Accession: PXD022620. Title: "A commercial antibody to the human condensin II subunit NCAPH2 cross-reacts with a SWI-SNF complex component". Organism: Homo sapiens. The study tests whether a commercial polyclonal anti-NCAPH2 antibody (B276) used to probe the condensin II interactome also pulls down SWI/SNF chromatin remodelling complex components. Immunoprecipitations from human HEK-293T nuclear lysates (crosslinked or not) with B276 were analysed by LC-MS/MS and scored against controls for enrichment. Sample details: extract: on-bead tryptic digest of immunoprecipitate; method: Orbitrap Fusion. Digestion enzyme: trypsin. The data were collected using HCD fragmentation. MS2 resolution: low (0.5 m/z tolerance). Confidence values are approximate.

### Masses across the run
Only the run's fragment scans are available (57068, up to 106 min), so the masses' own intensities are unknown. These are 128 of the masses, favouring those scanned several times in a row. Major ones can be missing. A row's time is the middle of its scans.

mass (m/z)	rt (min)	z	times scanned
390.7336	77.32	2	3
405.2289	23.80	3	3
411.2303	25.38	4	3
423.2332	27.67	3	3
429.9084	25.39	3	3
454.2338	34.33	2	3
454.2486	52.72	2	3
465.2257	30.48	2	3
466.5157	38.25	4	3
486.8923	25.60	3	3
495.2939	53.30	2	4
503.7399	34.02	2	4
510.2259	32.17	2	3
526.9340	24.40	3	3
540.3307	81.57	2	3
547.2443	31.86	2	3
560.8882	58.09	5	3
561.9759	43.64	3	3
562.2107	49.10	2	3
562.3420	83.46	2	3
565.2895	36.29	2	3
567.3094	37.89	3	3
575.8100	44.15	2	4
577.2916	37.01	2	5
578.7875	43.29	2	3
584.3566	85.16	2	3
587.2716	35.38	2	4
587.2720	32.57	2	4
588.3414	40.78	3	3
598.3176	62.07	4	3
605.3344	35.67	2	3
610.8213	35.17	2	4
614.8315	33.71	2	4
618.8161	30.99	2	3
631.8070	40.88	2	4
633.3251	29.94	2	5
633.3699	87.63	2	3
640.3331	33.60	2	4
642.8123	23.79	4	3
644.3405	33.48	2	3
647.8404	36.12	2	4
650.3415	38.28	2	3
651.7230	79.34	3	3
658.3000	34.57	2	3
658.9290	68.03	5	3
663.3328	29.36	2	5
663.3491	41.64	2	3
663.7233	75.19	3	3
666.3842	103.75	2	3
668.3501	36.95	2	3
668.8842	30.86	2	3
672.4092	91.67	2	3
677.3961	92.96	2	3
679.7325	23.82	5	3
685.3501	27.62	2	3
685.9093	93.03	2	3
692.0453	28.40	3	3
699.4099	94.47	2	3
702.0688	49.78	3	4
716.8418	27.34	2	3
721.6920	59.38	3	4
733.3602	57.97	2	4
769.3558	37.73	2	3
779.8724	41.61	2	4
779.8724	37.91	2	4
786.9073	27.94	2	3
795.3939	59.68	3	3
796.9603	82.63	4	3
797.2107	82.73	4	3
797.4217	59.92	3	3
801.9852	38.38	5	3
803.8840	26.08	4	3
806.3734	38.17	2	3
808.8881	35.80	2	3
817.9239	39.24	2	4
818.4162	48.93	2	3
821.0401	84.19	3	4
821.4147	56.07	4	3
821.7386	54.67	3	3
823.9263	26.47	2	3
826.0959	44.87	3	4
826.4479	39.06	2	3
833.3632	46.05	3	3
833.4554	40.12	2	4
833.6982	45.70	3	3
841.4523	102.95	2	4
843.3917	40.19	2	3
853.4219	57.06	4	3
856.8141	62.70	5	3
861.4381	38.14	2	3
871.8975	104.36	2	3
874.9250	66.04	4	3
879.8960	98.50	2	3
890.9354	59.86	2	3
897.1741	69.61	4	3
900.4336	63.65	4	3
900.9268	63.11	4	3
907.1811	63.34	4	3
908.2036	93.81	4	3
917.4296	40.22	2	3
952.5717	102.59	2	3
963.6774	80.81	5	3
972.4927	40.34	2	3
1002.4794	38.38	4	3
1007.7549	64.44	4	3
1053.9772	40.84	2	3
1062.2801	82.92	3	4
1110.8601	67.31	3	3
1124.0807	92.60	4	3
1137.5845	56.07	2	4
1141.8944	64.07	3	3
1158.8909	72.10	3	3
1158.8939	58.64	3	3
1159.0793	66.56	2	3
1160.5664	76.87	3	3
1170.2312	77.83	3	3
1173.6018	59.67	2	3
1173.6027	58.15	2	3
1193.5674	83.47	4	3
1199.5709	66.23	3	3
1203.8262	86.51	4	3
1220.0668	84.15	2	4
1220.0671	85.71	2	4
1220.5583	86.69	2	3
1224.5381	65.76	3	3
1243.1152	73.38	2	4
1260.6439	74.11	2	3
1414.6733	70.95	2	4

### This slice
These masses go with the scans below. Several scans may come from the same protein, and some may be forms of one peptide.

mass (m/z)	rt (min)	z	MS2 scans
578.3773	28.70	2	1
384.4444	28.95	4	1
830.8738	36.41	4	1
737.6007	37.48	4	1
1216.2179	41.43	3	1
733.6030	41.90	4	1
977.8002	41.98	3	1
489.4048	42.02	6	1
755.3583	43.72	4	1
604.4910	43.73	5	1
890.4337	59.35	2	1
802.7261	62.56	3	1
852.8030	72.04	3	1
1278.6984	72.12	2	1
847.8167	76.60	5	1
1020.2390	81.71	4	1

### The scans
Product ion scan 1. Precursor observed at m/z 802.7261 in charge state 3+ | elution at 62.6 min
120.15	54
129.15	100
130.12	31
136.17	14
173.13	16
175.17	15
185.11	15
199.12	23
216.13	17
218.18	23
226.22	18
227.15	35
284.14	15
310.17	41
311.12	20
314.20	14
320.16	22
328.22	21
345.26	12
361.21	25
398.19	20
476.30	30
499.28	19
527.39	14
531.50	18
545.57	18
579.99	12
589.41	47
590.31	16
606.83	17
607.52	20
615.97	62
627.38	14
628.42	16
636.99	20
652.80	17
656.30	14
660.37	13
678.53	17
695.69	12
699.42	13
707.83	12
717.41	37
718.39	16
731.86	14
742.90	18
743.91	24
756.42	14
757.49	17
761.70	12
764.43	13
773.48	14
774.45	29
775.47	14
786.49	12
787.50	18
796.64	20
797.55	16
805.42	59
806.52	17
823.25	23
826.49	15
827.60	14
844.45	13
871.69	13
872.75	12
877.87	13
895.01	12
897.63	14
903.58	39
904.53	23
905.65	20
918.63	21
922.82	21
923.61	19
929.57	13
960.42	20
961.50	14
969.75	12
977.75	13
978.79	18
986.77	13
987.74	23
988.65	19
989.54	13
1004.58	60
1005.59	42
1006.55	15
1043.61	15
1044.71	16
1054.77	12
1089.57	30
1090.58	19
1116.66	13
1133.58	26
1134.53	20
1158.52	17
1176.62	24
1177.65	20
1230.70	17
Candidates:
1) DGGPATKFWESPETVSQLDSVR [high, 99%]
Protein: SWI/SNF complex subunit SMARCC1 (SMARCC1, Q92922)
Identified fragments: 175.17 -> y1 | 361.21 -> y3 | 476.30 -> y4 | 589.41 -> y5 | 717.41 -> y6 | 903.58 -> y8 | 1004.58 -> y9 | 1133.58 -> y10 | 1230.70 -> y11 | 615.97 -> y11 2+ | 173.13 -> b2 | 398.19 -> b5 | 499.28 -> b6 | 627.38 -> b7 | 314.20 -> b7 2+ | 774.45 -> b8 | 960.42 -> b9 | 1089.57 -> b10 | 1176.62 -> b11 | 699.42 -> y6-H2O | 786.49 -> y7-H2O | 756.42 -> b8-H2O | 1116.66 -> b21 2+ or y10-NH3 | 120.15 -> immonium F | 590.31 -> y5 13C | 718.39 -> y6 13C | 775.47 -> b8 13C | 904.53 -> y8 13C | 961.50 -> b9 13C | 1005.59 -> y9 13C | 1090.58 -> b10 13C | 1134.53 -> y10 13C | 1177.65 -> b11 13C

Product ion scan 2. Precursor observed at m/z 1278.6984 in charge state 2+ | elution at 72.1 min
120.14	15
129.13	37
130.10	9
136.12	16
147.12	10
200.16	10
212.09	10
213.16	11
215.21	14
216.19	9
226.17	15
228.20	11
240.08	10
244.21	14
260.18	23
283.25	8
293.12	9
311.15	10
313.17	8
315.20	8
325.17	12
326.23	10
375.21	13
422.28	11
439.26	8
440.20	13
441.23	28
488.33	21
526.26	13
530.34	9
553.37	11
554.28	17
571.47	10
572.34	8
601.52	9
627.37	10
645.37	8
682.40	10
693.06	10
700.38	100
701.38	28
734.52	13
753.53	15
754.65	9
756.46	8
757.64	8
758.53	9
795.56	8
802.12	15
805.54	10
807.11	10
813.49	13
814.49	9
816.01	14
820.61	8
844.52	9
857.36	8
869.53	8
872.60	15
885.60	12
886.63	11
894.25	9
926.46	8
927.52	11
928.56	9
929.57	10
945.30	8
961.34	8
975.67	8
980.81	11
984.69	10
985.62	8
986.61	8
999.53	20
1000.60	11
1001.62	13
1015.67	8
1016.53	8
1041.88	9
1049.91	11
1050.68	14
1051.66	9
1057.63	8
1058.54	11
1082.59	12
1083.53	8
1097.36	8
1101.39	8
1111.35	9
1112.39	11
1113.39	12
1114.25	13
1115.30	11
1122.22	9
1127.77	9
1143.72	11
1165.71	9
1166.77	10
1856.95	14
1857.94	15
Candidates:
1) TLVQNNCLTRPNIYLIPDIDLK [fairly high, 90%]
Protein: SWI/SNF complex subunit SMARCC1 (SMARCC1, Q92922)
Identified fragments: 147.12 -> y1 | 260.18 -> y2 | 375.21 -> y3 | 488.33 -> y4 | 700.38 -> y6 | 813.49 -> y7 | 926.46 -> y8 | 1122.22 -> y19 2+ | 215.21 -> b2 | 1143.72 -> b10 | 734.52 -> b13 2+ | 872.60 -> b15 2+ | 1856.95 -> b16 | 129.13 -> y1-H2O | 682.40 -> y6-H2O | 136.12 -> immonium Y | 701.38 -> y6 13C | 1857.94 -> b16 13C

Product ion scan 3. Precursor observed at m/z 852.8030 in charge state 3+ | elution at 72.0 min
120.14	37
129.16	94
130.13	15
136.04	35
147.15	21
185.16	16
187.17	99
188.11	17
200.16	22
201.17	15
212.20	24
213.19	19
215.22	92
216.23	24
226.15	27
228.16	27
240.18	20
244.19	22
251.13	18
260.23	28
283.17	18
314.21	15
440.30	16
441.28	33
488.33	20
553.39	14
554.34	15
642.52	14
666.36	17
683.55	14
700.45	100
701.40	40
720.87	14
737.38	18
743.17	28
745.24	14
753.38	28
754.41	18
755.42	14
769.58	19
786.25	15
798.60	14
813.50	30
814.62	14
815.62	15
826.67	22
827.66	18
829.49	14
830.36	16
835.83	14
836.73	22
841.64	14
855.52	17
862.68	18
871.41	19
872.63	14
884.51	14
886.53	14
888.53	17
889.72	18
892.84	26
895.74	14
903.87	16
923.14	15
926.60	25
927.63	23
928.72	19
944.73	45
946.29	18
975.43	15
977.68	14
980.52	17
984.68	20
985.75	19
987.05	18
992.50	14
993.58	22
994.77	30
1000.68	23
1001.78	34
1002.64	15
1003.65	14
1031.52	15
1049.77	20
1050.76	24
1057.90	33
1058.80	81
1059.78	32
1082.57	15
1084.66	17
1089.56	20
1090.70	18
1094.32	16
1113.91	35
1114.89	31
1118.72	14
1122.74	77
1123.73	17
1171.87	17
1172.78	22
Same neutral mass as scan 2, in a different charge state and at about the same time. Shared peaks include that scan's b2, y1, y2, y4, y6, y7 and y8.
Candidates:
1) TLVQNNCLTRPNIYLIPDIDLK [fairly high, 90%]
Protein: SWI/SNF complex subunit SMARCC1 (SMARCC1, Q92922)
Identified fragments: 147.15 -> y1 | 260.23 -> y2 | 488.33 -> y4 | 700.45 -> y6 | 813.50 -> y7 | 926.60 -> y8 | 1089.56 -> y9 | 892.84 -> y15 2+ | 1057.90 -> y18 2+ | 1171.87 -> y20 2+ | 215.22 -> b2 | 314.21 -> b3 | 886.53 -> b8 | 977.68 -> b17 2+ | 129.16 -> y1-H2O | 187.17 -> a2 | 136.04 -> immonium Y | 701.40 -> y6 13C | 814.62 -> y7 13C | 1090.70 -> y9 13C

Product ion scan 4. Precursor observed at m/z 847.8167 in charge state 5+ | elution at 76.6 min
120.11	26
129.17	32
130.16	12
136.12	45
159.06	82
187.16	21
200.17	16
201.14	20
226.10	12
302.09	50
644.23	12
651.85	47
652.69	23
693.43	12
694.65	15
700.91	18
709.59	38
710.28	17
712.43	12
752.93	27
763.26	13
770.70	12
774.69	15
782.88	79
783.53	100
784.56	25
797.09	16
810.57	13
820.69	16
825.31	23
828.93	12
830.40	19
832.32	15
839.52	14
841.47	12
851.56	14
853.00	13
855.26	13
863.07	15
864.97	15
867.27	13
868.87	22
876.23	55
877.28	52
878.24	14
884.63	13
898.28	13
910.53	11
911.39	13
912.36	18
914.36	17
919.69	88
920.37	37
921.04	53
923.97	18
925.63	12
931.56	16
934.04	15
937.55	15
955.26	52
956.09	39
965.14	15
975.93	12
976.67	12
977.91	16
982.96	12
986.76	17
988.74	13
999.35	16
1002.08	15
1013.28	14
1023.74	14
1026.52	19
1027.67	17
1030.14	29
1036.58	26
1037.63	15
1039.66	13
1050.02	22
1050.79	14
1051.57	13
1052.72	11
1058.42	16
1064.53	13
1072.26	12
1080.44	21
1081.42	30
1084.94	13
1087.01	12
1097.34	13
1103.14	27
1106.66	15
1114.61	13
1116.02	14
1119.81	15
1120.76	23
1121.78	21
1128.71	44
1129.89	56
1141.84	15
Candidates:
1) SVDLGEDNVTEQTNHIIIPSYASWFDYNCIHVIERR picked at isotope +1 [fairly high, 85%]
Protein: SWI/SNF complex subunit SMARCC1 (SMARCC1, Q92922)
Identified fragments: 651.85 -> y10 2+ | 709.59 -> y11 2+ | 782.88 -> y12 2+ | 919.69 -> y14 2+ | 955.26 -> y15 2+ | 1128.71 -> y18 2+ | 187.16 -> b2 | 302.09 -> b3 | 830.40 -> b8 | 912.36 -> b9-NH3 | 120.11 -> immonium F | 136.12 -> immonium Y | 159.06 -> immonium W

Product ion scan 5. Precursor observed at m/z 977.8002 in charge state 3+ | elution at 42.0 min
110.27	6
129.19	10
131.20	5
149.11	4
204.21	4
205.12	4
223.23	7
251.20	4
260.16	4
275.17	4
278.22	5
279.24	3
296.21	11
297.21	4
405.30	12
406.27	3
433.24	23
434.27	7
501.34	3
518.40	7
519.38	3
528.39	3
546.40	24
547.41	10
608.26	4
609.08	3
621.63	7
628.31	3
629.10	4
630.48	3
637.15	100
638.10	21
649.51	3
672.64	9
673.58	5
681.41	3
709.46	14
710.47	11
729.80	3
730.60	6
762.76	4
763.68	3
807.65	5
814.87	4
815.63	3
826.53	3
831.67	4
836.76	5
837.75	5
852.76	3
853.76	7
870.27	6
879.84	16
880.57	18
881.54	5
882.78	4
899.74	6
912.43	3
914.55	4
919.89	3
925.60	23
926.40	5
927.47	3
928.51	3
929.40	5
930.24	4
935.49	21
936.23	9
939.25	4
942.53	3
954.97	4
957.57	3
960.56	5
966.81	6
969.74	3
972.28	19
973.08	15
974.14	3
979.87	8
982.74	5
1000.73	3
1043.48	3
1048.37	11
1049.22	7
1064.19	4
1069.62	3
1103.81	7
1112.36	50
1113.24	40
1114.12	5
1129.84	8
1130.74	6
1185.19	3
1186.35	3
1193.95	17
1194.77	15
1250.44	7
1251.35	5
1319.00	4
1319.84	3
Candidates:
1) ASHHIYPYSSSQDDEEWLRPVMRK [high, 99%]
Protein: SWI/SNF complex subunit SMARCC1 (SMARCC1, Q92922)
Identified fragments: 630.48 -> y5 | 899.74 -> y7 | 1112.36 -> y18 2+ | 1193.95 -> y19 2+ | 879.84 -> y21 3+ | 925.60 -> y22 3+ | 296.21 -> b3 | 433.24 -> b4 | 546.40 -> b5 | 709.46 -> b6 | 129.19 -> y1-H2O | 278.22 -> b3-H2O | 528.39 -> b5-H2O | 131.20 -> a2 | 405.30 -> a4 | 672.64 -> y10 2+ or b17-H2O 3+ | 972.28 -> prec-H2O 3+ | 110.27 -> immonium H | 547.41 -> b5 13C

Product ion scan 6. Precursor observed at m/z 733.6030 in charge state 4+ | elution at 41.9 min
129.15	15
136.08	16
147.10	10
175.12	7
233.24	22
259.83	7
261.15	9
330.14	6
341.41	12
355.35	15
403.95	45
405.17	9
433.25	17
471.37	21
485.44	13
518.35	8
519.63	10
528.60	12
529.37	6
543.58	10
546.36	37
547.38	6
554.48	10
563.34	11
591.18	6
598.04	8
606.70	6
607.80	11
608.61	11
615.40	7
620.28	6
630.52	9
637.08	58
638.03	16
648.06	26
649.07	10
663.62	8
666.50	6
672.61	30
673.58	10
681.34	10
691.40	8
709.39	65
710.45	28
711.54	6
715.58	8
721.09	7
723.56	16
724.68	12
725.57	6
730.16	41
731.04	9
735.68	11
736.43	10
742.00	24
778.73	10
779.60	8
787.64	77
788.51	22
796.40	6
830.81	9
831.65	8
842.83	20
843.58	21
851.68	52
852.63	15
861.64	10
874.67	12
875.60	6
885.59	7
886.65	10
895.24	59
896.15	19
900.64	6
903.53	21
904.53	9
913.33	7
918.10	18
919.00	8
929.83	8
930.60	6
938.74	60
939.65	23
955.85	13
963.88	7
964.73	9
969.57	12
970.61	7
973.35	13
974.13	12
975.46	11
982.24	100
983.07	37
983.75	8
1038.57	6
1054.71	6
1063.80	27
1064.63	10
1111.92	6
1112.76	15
The same neutral mass as scan 5, in a different charge state and at about the same time. The peaks in common include that scan's b4, b5, b6 and y5.
Candidates:
1) ASHHIYPYSSSQDDEEWLRPVMRK [high, 99%]
Protein: SWI/SNF complex subunit SMARCC1 (SMARCC1, Q92922)
Identified fragments: 147.10 -> y1 | 630.52 -> y5 | 730.16 -> y11 2+ | 787.64 -> y12 2+ | 851.68 -> y13 2+ | 895.24 -> y14 2+ | 938.74 -> y15 2+ | 982.24 -> y16 2+ | 1063.80 -> y17 2+ | 433.25 -> b4 | 546.36 -> b5 | 709.39 -> b6 | 355.35 -> b6 2+ | 403.95 -> b7 2+ | 969.57 -> b8 | 485.44 -> b8 2+ | 129.15 -> y1-H2O | 691.40 -> b6-H2O | 1038.57 -> b9-H2O | 136.08 -> immonium Y | 547.38 -> b5 13C | 710.45 -> b6 13C | 970.61 -> b8 13C

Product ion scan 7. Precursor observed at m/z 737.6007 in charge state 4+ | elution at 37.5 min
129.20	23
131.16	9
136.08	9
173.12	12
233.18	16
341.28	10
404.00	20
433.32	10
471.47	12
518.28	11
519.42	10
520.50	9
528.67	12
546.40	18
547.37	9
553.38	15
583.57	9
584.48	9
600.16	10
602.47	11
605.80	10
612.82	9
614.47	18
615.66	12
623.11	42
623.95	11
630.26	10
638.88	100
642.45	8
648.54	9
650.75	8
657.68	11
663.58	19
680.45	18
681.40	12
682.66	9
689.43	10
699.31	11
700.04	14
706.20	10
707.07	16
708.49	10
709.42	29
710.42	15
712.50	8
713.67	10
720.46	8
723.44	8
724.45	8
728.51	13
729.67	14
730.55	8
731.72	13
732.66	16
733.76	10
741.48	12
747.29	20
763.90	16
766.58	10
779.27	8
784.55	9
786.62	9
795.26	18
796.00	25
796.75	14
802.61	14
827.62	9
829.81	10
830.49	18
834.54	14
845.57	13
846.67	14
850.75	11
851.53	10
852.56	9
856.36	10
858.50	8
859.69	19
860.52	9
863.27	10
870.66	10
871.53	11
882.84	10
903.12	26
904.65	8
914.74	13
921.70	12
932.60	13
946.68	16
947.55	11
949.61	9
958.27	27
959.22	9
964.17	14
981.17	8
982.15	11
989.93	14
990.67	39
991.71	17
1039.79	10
Relative to scan 6, this peptide measures about 15.99 Da heavier. Shared peaks include that scan's b5 and b6. Moved by the same mass, divided by the ion's charge: that scan's y14 2+ to 903.12, y15 2+ to 946.68, y16 2+ to 989.93.
Candidates:
1) ASHHIYPYSSSQDDEEWLRPVM(+15.99)RK [fairly high, 90%]
2) ASHHIYPYSSSQDDEEW(+15.99)LRPVMRK [very low, 10%]
Protein: SWI/SNF complex subunit SMARCC1 (SMARCC1, Q92922)
Identified fragments (top candidate): 802.61 -> y6 | 903.12 -> y14 2+ | 946.68 -> y15 2+ | 989.93 -> y16 2+ | 546.40 -> b5 | 709.42 -> b6 | 433.32 -> b4 or y3-NH3 | 859.69 -> y13 2+ or b15 2+ | 136.08 -> immonium Y | 547.37 -> b5 13C | 710.42 -> b6 13C

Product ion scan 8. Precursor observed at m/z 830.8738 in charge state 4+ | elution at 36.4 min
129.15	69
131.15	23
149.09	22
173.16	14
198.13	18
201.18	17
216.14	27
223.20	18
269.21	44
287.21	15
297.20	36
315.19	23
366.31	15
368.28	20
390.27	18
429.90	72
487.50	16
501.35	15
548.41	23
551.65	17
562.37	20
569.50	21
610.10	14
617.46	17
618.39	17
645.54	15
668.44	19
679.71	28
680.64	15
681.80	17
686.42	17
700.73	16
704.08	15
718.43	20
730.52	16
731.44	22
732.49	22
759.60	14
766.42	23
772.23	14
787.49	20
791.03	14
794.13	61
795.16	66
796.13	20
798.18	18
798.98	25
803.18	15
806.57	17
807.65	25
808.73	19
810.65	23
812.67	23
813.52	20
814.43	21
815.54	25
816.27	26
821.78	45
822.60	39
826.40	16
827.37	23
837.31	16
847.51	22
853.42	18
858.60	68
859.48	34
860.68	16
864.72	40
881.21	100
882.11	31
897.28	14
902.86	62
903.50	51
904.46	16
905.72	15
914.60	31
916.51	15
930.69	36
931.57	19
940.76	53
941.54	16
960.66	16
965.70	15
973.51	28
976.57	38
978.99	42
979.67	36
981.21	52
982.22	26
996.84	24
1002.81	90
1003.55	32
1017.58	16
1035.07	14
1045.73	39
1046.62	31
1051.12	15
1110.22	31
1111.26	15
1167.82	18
Candidates:
1) GGTVADLDEQDEETVTAGGKEDEDPAKGDQSR picked at isotope +1 [fairly high, 90%]
Protein: SWI/SNF complex subunit SMARCC1 (SMARCC1, Q92922)
Identified fragments: 390.27 -> y3 | 562.37 -> y5 | 973.51 -> y9 | 881.21 -> y17 2+ | 930.69 -> y18 2+ | 981.21 -> y19 2+ | 1045.73 -> y20 2+ | 1110.22 -> y21 2+ | 1167.82 -> y22 2+ | 864.72 -> y24 3+ | 902.86 -> y25 3+ | 940.76 -> y26 3+ | 1002.81 -> y28 3+ | 216.14 -> b3 | 315.19 -> b4 | 501.35 -> b6 | 198.13 -> b3-H2O | 297.20 -> b4-H2O | 914.60 -> b19-H2O 2+ | 429.90 -> y8 2+ or b9 2+ | 826.40 -> prec-H2O 4+

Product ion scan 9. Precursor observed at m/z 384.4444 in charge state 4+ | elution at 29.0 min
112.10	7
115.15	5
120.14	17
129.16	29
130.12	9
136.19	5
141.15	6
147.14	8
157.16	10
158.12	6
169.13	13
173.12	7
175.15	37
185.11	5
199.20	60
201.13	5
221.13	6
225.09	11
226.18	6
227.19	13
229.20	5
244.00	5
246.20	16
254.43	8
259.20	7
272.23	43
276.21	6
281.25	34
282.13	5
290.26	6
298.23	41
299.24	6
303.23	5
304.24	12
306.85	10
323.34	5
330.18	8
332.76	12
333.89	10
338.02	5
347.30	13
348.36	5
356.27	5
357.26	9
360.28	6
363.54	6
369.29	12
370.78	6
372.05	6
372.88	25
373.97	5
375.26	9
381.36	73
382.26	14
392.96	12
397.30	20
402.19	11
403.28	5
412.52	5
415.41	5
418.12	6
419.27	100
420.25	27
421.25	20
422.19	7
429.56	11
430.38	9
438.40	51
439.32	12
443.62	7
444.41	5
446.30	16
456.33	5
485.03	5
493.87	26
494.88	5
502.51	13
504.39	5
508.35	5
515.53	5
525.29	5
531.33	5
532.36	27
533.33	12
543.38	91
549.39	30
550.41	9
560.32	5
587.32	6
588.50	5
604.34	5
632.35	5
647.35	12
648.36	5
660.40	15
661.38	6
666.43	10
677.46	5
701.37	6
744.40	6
Candidates:
1) RFDLQNPSRMDR [high, 99%]
Protein: SWI/SNF complex subunit SMARCC1 (SMARCC1, Q92922)
Identified fragments: 175.15 -> y1 | 290.26 -> y2 | 421.25 -> y3 | 332.76 -> y5 2+ | 381.36 -> y6 2+ | 438.40 -> y7 2+ | 502.51 -> y8 2+ | 304.24 -> b2 | 419.27 -> b3 | 532.36 -> b4 | 660.40 -> b5 | 157.16 -> y1-H2O | 272.23 -> y2-H2O | 560.32 -> y4-NH3 | 647.35 -> y5-NH3 | 402.19 -> b3-NH3 | 129.16 -> a1 | 276.21 -> a2 | 120.14 -> immonium F | 420.25 -> b3 13C | 422.19 -> y3 13C | 533.33 -> b4 13C | 648.36 -> y5-NH3 13C | 661.38 -> b5 13C

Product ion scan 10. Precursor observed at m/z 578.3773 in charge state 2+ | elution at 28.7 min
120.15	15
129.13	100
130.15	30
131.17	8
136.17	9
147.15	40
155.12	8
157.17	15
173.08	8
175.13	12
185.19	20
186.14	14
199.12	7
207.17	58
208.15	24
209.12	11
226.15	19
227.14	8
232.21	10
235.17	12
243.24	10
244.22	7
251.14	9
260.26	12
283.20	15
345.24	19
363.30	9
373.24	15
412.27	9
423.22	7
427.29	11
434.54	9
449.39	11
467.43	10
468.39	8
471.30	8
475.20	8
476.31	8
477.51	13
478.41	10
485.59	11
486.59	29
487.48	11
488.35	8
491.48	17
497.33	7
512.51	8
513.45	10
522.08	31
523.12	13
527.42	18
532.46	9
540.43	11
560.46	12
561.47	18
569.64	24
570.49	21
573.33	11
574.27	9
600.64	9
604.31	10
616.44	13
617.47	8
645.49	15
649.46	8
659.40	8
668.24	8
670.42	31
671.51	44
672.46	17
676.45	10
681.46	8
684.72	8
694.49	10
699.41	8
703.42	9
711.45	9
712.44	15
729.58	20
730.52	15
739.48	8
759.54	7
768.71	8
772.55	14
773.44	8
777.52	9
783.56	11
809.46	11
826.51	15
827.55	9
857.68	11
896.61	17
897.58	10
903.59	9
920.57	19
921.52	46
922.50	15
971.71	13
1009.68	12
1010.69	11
Candidates:
1) LANKLKDIIK [high, 99%]
Protein: SWI/SNF complex subunit SMARCC1 (SMARCC1, Q92922)
Identified fragments: 147.15 -> y1 | 260.26 -> y2 | 373.24 -> y3 | 616.44 -> y5 | 729.58 -> y6 | 857.68 -> y7 | 971.71 -> y8 | 486.59 -> y8 2+ | 522.08 -> y9 2+ | 185.19 -> b2 | 427.29 -> b4 | 540.43 -> b5 | 783.56 -> b7 | 896.61 -> b8 | 1009.68 -> b9 | 129.13 -> y1-H2O | 243.24 -> y2-NH3 | 157.17 -> a2 | 569.64 -> prec-H2O 2+ | 897.58 -> b8 13C

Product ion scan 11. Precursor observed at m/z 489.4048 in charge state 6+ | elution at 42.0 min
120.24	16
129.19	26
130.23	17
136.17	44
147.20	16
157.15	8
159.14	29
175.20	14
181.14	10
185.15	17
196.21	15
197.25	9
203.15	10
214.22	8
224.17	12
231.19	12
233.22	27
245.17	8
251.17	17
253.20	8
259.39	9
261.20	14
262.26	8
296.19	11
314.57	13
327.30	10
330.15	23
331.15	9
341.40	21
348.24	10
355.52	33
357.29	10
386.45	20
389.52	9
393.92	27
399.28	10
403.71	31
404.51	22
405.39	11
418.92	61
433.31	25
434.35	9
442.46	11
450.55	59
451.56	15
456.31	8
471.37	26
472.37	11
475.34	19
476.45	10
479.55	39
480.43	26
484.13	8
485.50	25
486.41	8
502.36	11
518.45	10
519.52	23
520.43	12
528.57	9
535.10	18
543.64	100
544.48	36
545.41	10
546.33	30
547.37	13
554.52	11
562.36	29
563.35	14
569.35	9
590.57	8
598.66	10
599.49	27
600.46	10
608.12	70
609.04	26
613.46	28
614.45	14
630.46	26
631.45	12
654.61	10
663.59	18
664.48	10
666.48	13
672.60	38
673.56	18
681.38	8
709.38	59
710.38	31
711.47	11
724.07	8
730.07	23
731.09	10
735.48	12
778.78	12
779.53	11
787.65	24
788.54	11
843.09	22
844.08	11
The same neutral mass as scan 6, at another charge and at about the same time. Recurring here: that scan's b4, b5, b6, b6 2+, b7 2+, y1, y5 and y12 2+.
Candidates:
1) ASHHIYPYSSSQDDEEWLRPVMRK [high, 99%]
Protein: SWI/SNF complex subunit SMARCC1 (SMARCC1, Q92922)
Identified fragments: 147.20 -> y1 | 630.46 -> y5 | 450.55 -> y7 2+ | 543.64 -> y8 2+ | 608.12 -> y9 2+ | 787.65 -> y12 2+ | 296.19 -> b3 | 433.31 -> b4 | 546.33 -> b5 | 709.38 -> b6 | 355.52 -> b6 2+ | 403.71 -> b7 2+ | 136.17 -> immonium Y | 547.37 -> b5 13C | 631.45 -> y5 13C | 710.38 -> b6 13C

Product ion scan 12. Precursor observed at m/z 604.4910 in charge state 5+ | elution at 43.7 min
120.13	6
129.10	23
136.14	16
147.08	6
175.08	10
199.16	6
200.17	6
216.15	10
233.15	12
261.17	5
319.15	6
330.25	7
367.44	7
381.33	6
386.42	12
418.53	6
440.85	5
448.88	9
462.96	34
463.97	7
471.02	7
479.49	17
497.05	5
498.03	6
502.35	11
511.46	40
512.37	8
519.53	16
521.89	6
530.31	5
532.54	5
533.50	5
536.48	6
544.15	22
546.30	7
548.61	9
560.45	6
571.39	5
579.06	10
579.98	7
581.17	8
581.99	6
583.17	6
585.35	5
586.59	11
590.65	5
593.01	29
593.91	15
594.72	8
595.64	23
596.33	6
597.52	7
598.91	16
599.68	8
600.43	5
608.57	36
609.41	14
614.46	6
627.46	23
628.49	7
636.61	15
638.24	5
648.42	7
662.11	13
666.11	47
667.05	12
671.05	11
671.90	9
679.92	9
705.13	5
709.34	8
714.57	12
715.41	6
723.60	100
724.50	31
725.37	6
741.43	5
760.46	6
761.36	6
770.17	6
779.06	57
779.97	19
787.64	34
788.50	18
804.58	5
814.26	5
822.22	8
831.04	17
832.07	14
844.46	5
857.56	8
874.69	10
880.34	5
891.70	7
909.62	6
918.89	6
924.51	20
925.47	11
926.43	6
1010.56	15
Candidates:
1) SKASHHIYPYSSSQDDEEWLRPVMR [high, 99%]
Protein: SWI/SNF complex subunit SMARCC1 (SMARCC1, Q92922)
Identified fragments: 175.08 -> y1 | 502.35 -> y4 | 386.42 -> y6 2+ | 479.49 -> y7 2+ | 608.57 -> y9 2+ | 666.11 -> y10 2+ | 831.04 -> y13 2+ | 874.69 -> y14 2+ | 216.15 -> b2 | 648.42 -> b6 | 761.36 -> b7 | 924.51 -> b8 | 462.96 -> b8 2+ | 593.01 -> b10 2+ | 636.61 -> b11 2+ | 679.92 -> b12 2+ | 723.60 -> b13 2+ | 671.05 -> b12-H2O 2+ | 511.46 -> b9 2+ or b5 | 787.64 -> y12 2+ or b14 2+ | 136.14 -> immonium Y | 925.47 -> b8 13C

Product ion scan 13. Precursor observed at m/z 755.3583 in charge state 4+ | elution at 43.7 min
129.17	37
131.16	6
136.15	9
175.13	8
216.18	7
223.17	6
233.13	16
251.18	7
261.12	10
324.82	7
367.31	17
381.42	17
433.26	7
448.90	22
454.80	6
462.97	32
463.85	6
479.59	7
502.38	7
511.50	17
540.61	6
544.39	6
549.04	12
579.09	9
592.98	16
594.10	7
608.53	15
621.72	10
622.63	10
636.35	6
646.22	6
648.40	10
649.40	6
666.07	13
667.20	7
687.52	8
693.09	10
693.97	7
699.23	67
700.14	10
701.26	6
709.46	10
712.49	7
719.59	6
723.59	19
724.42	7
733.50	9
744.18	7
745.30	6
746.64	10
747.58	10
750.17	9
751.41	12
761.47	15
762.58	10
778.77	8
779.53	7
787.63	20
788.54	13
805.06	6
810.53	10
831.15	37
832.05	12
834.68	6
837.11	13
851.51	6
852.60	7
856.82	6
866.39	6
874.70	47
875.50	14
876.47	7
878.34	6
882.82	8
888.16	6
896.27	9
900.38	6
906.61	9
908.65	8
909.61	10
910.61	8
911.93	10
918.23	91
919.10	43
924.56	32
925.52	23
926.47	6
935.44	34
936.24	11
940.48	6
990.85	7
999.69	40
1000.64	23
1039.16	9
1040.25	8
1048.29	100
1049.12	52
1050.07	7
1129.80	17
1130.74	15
The same neutral mass as scan 12, at another charge and at about the same time. The peaks in common include that scan's b8 2+, b10 2+, y1, y4, y9 2+, y10 2+, y13 2+ and y14 2+.
Candidates:
1) SKASHHIYPYSSSQDDEEWLRPVMR [high, 98%]
Protein: SWI/SNF complex subunit SMARCC1 (SMARCC1, Q92922)
Identified fragments: 175.13 -> y1 | 502.38 -> y4 | 608.53 -> y9 2+ | 666.07 -> y10 2+ | 831.15 -> y13 2+ | 874.70 -> y14 2+ | 918.23 -> y15 2+ | 999.69 -> y16 2+ | 1048.29 -> y17 2+ | 699.23 -> y17 3+ | 1129.80 -> y18 2+ | 935.44 -> y23 3+ | 216.18 -> b2 | 648.40 -> b6 | 324.82 -> b6 2+ | 761.47 -> b7 | 381.42 -> b7 2+ | 924.56 -> b8 | 462.97 -> b8 2+ | 592.98 -> b10 2+ | 906.61 -> b8-H2O | 733.50 -> a7 | 511.50 -> b9 2+ or b5 | 723.59 -> b13 2+ or y11 2+ | 787.63 -> y12 2+ or b14 2+ | 136.15 -> immonium Y | 925.52 -> b8 13C

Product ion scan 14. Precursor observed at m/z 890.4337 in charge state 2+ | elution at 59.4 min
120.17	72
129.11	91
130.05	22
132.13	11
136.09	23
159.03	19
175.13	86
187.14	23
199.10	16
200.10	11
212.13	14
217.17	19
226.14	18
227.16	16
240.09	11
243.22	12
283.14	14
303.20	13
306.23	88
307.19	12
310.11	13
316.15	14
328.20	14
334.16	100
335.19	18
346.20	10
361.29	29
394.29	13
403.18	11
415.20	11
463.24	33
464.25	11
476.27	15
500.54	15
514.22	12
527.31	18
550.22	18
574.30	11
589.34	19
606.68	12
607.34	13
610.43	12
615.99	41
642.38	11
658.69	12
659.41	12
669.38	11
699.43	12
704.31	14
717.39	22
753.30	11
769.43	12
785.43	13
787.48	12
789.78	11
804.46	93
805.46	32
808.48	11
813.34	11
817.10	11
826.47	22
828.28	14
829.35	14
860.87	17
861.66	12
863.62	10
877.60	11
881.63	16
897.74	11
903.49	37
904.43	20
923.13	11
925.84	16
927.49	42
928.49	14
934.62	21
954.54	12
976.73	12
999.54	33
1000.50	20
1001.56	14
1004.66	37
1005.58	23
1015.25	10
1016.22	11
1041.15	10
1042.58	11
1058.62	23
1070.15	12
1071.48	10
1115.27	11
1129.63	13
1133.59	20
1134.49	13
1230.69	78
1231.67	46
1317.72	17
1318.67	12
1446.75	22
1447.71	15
Compared with scan 1, the neutral mass is about 626.30 Da lighter. Recurring here: that scan's y4, y5, y6, y8, y9, y10, y11 and y11 2+. Moved by the same mass: that scan's b9 to 334.16 (b2 here), b10 to 463.24 (b3 here), b11 to 550.22 (b4 here).
Candidates:
1) FWESPETVSQLDSVR [high, 99%]
Protein: SWI/SNF complex subunit SMARCC1 (SMARCC1, Q92922)
Identified fragments: 175.13 -> y1 | 361.29 -> y3 | 476.27 -> y4 | 589.34 -> y5 | 717.39 -> y6 | 804.46 -> y7 | 903.49 -> y8 | 1004.66 -> y9 | 1133.59 -> y10 | 1230.69 -> y11 | 615.99 -> y11 2+ | 1317.72 -> y12 | 659.41 -> y12 2+ | 1446.75 -> y13 | 817.10 -> y14 2+ | 334.16 -> b2 | 463.24 -> b3 | 550.22 -> b4 | 699.43 -> y6-H2O | 787.48 -> y7-NH3 | 316.15 -> b2-H2O | 306.23 -> a2 | 881.63 -> prec-H2O 2+ | 159.03 -> immonium W | 464.25 -> b3 13C | 805.46 -> y7 13C | 904.43 -> y8 13C | 1005.58 -> y9 13C | 1134.49 -> y10 13C | 1231.67 -> y11 13C | 1318.67 -> y12 13C | 1447.71 -> y13 13C

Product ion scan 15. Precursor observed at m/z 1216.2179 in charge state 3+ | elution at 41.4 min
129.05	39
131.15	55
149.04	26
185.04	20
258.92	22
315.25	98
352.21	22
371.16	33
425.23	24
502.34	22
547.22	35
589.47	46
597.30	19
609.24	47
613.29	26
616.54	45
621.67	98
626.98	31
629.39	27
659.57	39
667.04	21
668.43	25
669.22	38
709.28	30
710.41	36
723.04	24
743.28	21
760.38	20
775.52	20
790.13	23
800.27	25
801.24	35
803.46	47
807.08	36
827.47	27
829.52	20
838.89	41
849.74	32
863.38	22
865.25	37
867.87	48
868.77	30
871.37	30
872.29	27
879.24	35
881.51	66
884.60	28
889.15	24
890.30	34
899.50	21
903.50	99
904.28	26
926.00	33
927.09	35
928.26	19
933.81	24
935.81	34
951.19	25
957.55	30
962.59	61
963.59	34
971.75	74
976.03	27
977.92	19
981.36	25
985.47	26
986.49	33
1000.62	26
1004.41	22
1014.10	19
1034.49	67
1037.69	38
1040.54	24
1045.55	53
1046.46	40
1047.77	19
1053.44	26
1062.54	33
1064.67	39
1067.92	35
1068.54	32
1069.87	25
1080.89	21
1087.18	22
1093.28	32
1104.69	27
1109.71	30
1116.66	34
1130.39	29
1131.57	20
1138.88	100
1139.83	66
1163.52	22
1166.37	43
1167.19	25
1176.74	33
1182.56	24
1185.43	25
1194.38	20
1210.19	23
Candidates:
1) DSENTPVKGGTVADLDEQDEETVTAGGKEDEDPAK [high, 99%]
Protein: SWI/SNF complex subunit SMARCC1 (SMARCC1, Q92922)
Identified fragments: 315.25 -> y3 | 803.46 -> y7 | 1045.55 -> y10 | 1116.66 -> y11 | 1138.88 -> y21 2+ | 1034.49 -> y30 3+ | 547.22 -> b5 | 743.28 -> b7 | 871.37 -> b8 | 985.47 -> b10 | 1185.43 -> b12 | 865.25 -> b17 2+ | 986.49 -> b19 2+ | 1166.37 -> b22 2+ | 185.04 -> b2-H2O | 1046.46 -> y10 13C

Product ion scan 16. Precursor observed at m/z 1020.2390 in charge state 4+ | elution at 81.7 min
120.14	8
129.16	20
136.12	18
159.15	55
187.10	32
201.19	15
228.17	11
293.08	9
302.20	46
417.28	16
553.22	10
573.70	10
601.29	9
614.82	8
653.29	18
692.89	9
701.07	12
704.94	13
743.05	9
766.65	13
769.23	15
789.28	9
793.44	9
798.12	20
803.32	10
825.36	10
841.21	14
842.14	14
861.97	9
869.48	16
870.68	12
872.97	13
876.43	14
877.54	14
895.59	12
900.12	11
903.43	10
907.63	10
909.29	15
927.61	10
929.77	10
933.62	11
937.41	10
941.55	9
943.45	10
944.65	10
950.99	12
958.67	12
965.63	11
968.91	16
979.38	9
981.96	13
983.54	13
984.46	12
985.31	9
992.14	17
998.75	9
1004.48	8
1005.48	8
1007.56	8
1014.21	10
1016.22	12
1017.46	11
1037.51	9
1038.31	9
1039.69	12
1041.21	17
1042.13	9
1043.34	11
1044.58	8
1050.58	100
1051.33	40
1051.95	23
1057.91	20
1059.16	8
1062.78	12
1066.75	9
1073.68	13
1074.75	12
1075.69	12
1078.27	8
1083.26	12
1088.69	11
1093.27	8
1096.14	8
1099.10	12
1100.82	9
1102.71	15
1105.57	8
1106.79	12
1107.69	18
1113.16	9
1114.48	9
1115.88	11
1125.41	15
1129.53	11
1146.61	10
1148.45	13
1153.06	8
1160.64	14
Candidates:
1) SVDLGEDNVTEQTNHIIIPSYASWFDYNCIHVIER [fairly high, 90%]
Protein: SWI/SNF complex subunit SMARCC1 (SMARCC1, Q92922)
Identified fragments: 417.28 -> y3 | 653.29 -> y5 | 869.48 -> y7 | 983.54 -> y8 | 1146.61 -> y9 | 1050.58 -> y17 2+ | 187.10 -> b2 | 302.20 -> b3 | 601.29 -> b6 | 933.62 -> b17 2+ | 1129.53 -> y9-NH3 | 120.14 -> immonium F | 136.12 -> immonium Y | 159.15 -> immonium W

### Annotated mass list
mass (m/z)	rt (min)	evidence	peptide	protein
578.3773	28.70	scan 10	LANKLKDIIK	SMARCC1
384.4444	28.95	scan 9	RFDLQNPSRMDR	SMARCC1
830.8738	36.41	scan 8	GGTVADLDEQDEETVTAGGKEDEDPAKGDQSR picked at isotope +1	SMARCC1
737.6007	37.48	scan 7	ASHHIYPYSSSQDDEEWLRPVM(+15.99)RK (site uncertain)	SMARCC1
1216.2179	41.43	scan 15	DSENTPVKGGTVADLDEQDEETVTAGGKEDEDPAK	SMARCC1
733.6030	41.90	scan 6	ASHHIYPYSSSQDDEEWLRPVMRK	SMARCC1
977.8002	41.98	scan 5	ASHHIYPYSSSQDDEEWLRPVMRK	SMARCC1
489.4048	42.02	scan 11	ASHHIYPYSSSQDDEEWLRPVMRK	SMARCC1
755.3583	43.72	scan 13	SKASHHIYPYSSSQDDEEWLRPVMR	SMARCC1
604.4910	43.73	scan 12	SKASHHIYPYSSSQDDEEWLRPVMR	SMARCC1
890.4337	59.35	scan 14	FWESPETVSQLDSVR	SMARCC1
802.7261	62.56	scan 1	DGGPATKFWESPETVSQLDSVR	SMARCC1
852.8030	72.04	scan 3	TLVQNNCLTRPNIYLIPDIDLK	SMARCC1
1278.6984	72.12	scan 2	TLVQNNCLTRPNIYLIPDIDLK	SMARCC1
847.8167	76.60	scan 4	SVDLGEDNVTEQTNHIIIPSYASWFDYNCIHVIERR picked at isotope +1	SMARCC1
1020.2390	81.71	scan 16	SVDLGEDNVTEQTNHIIIPSYASWFDYNCIHVIER	SMARCC1

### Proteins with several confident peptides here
- Scans 1, 2, 3, 4, 5, 6, 7, 8, 9, 10, 11, 12, 13, 14, 15 and 16: 11 peptides of SWI/SNF complex subunit SMARCC1 (SMARCC1, Q92922). These scans cover residues 35-56, 136-147, 158-189, 200-225 and 394-469 of its 1105 residues.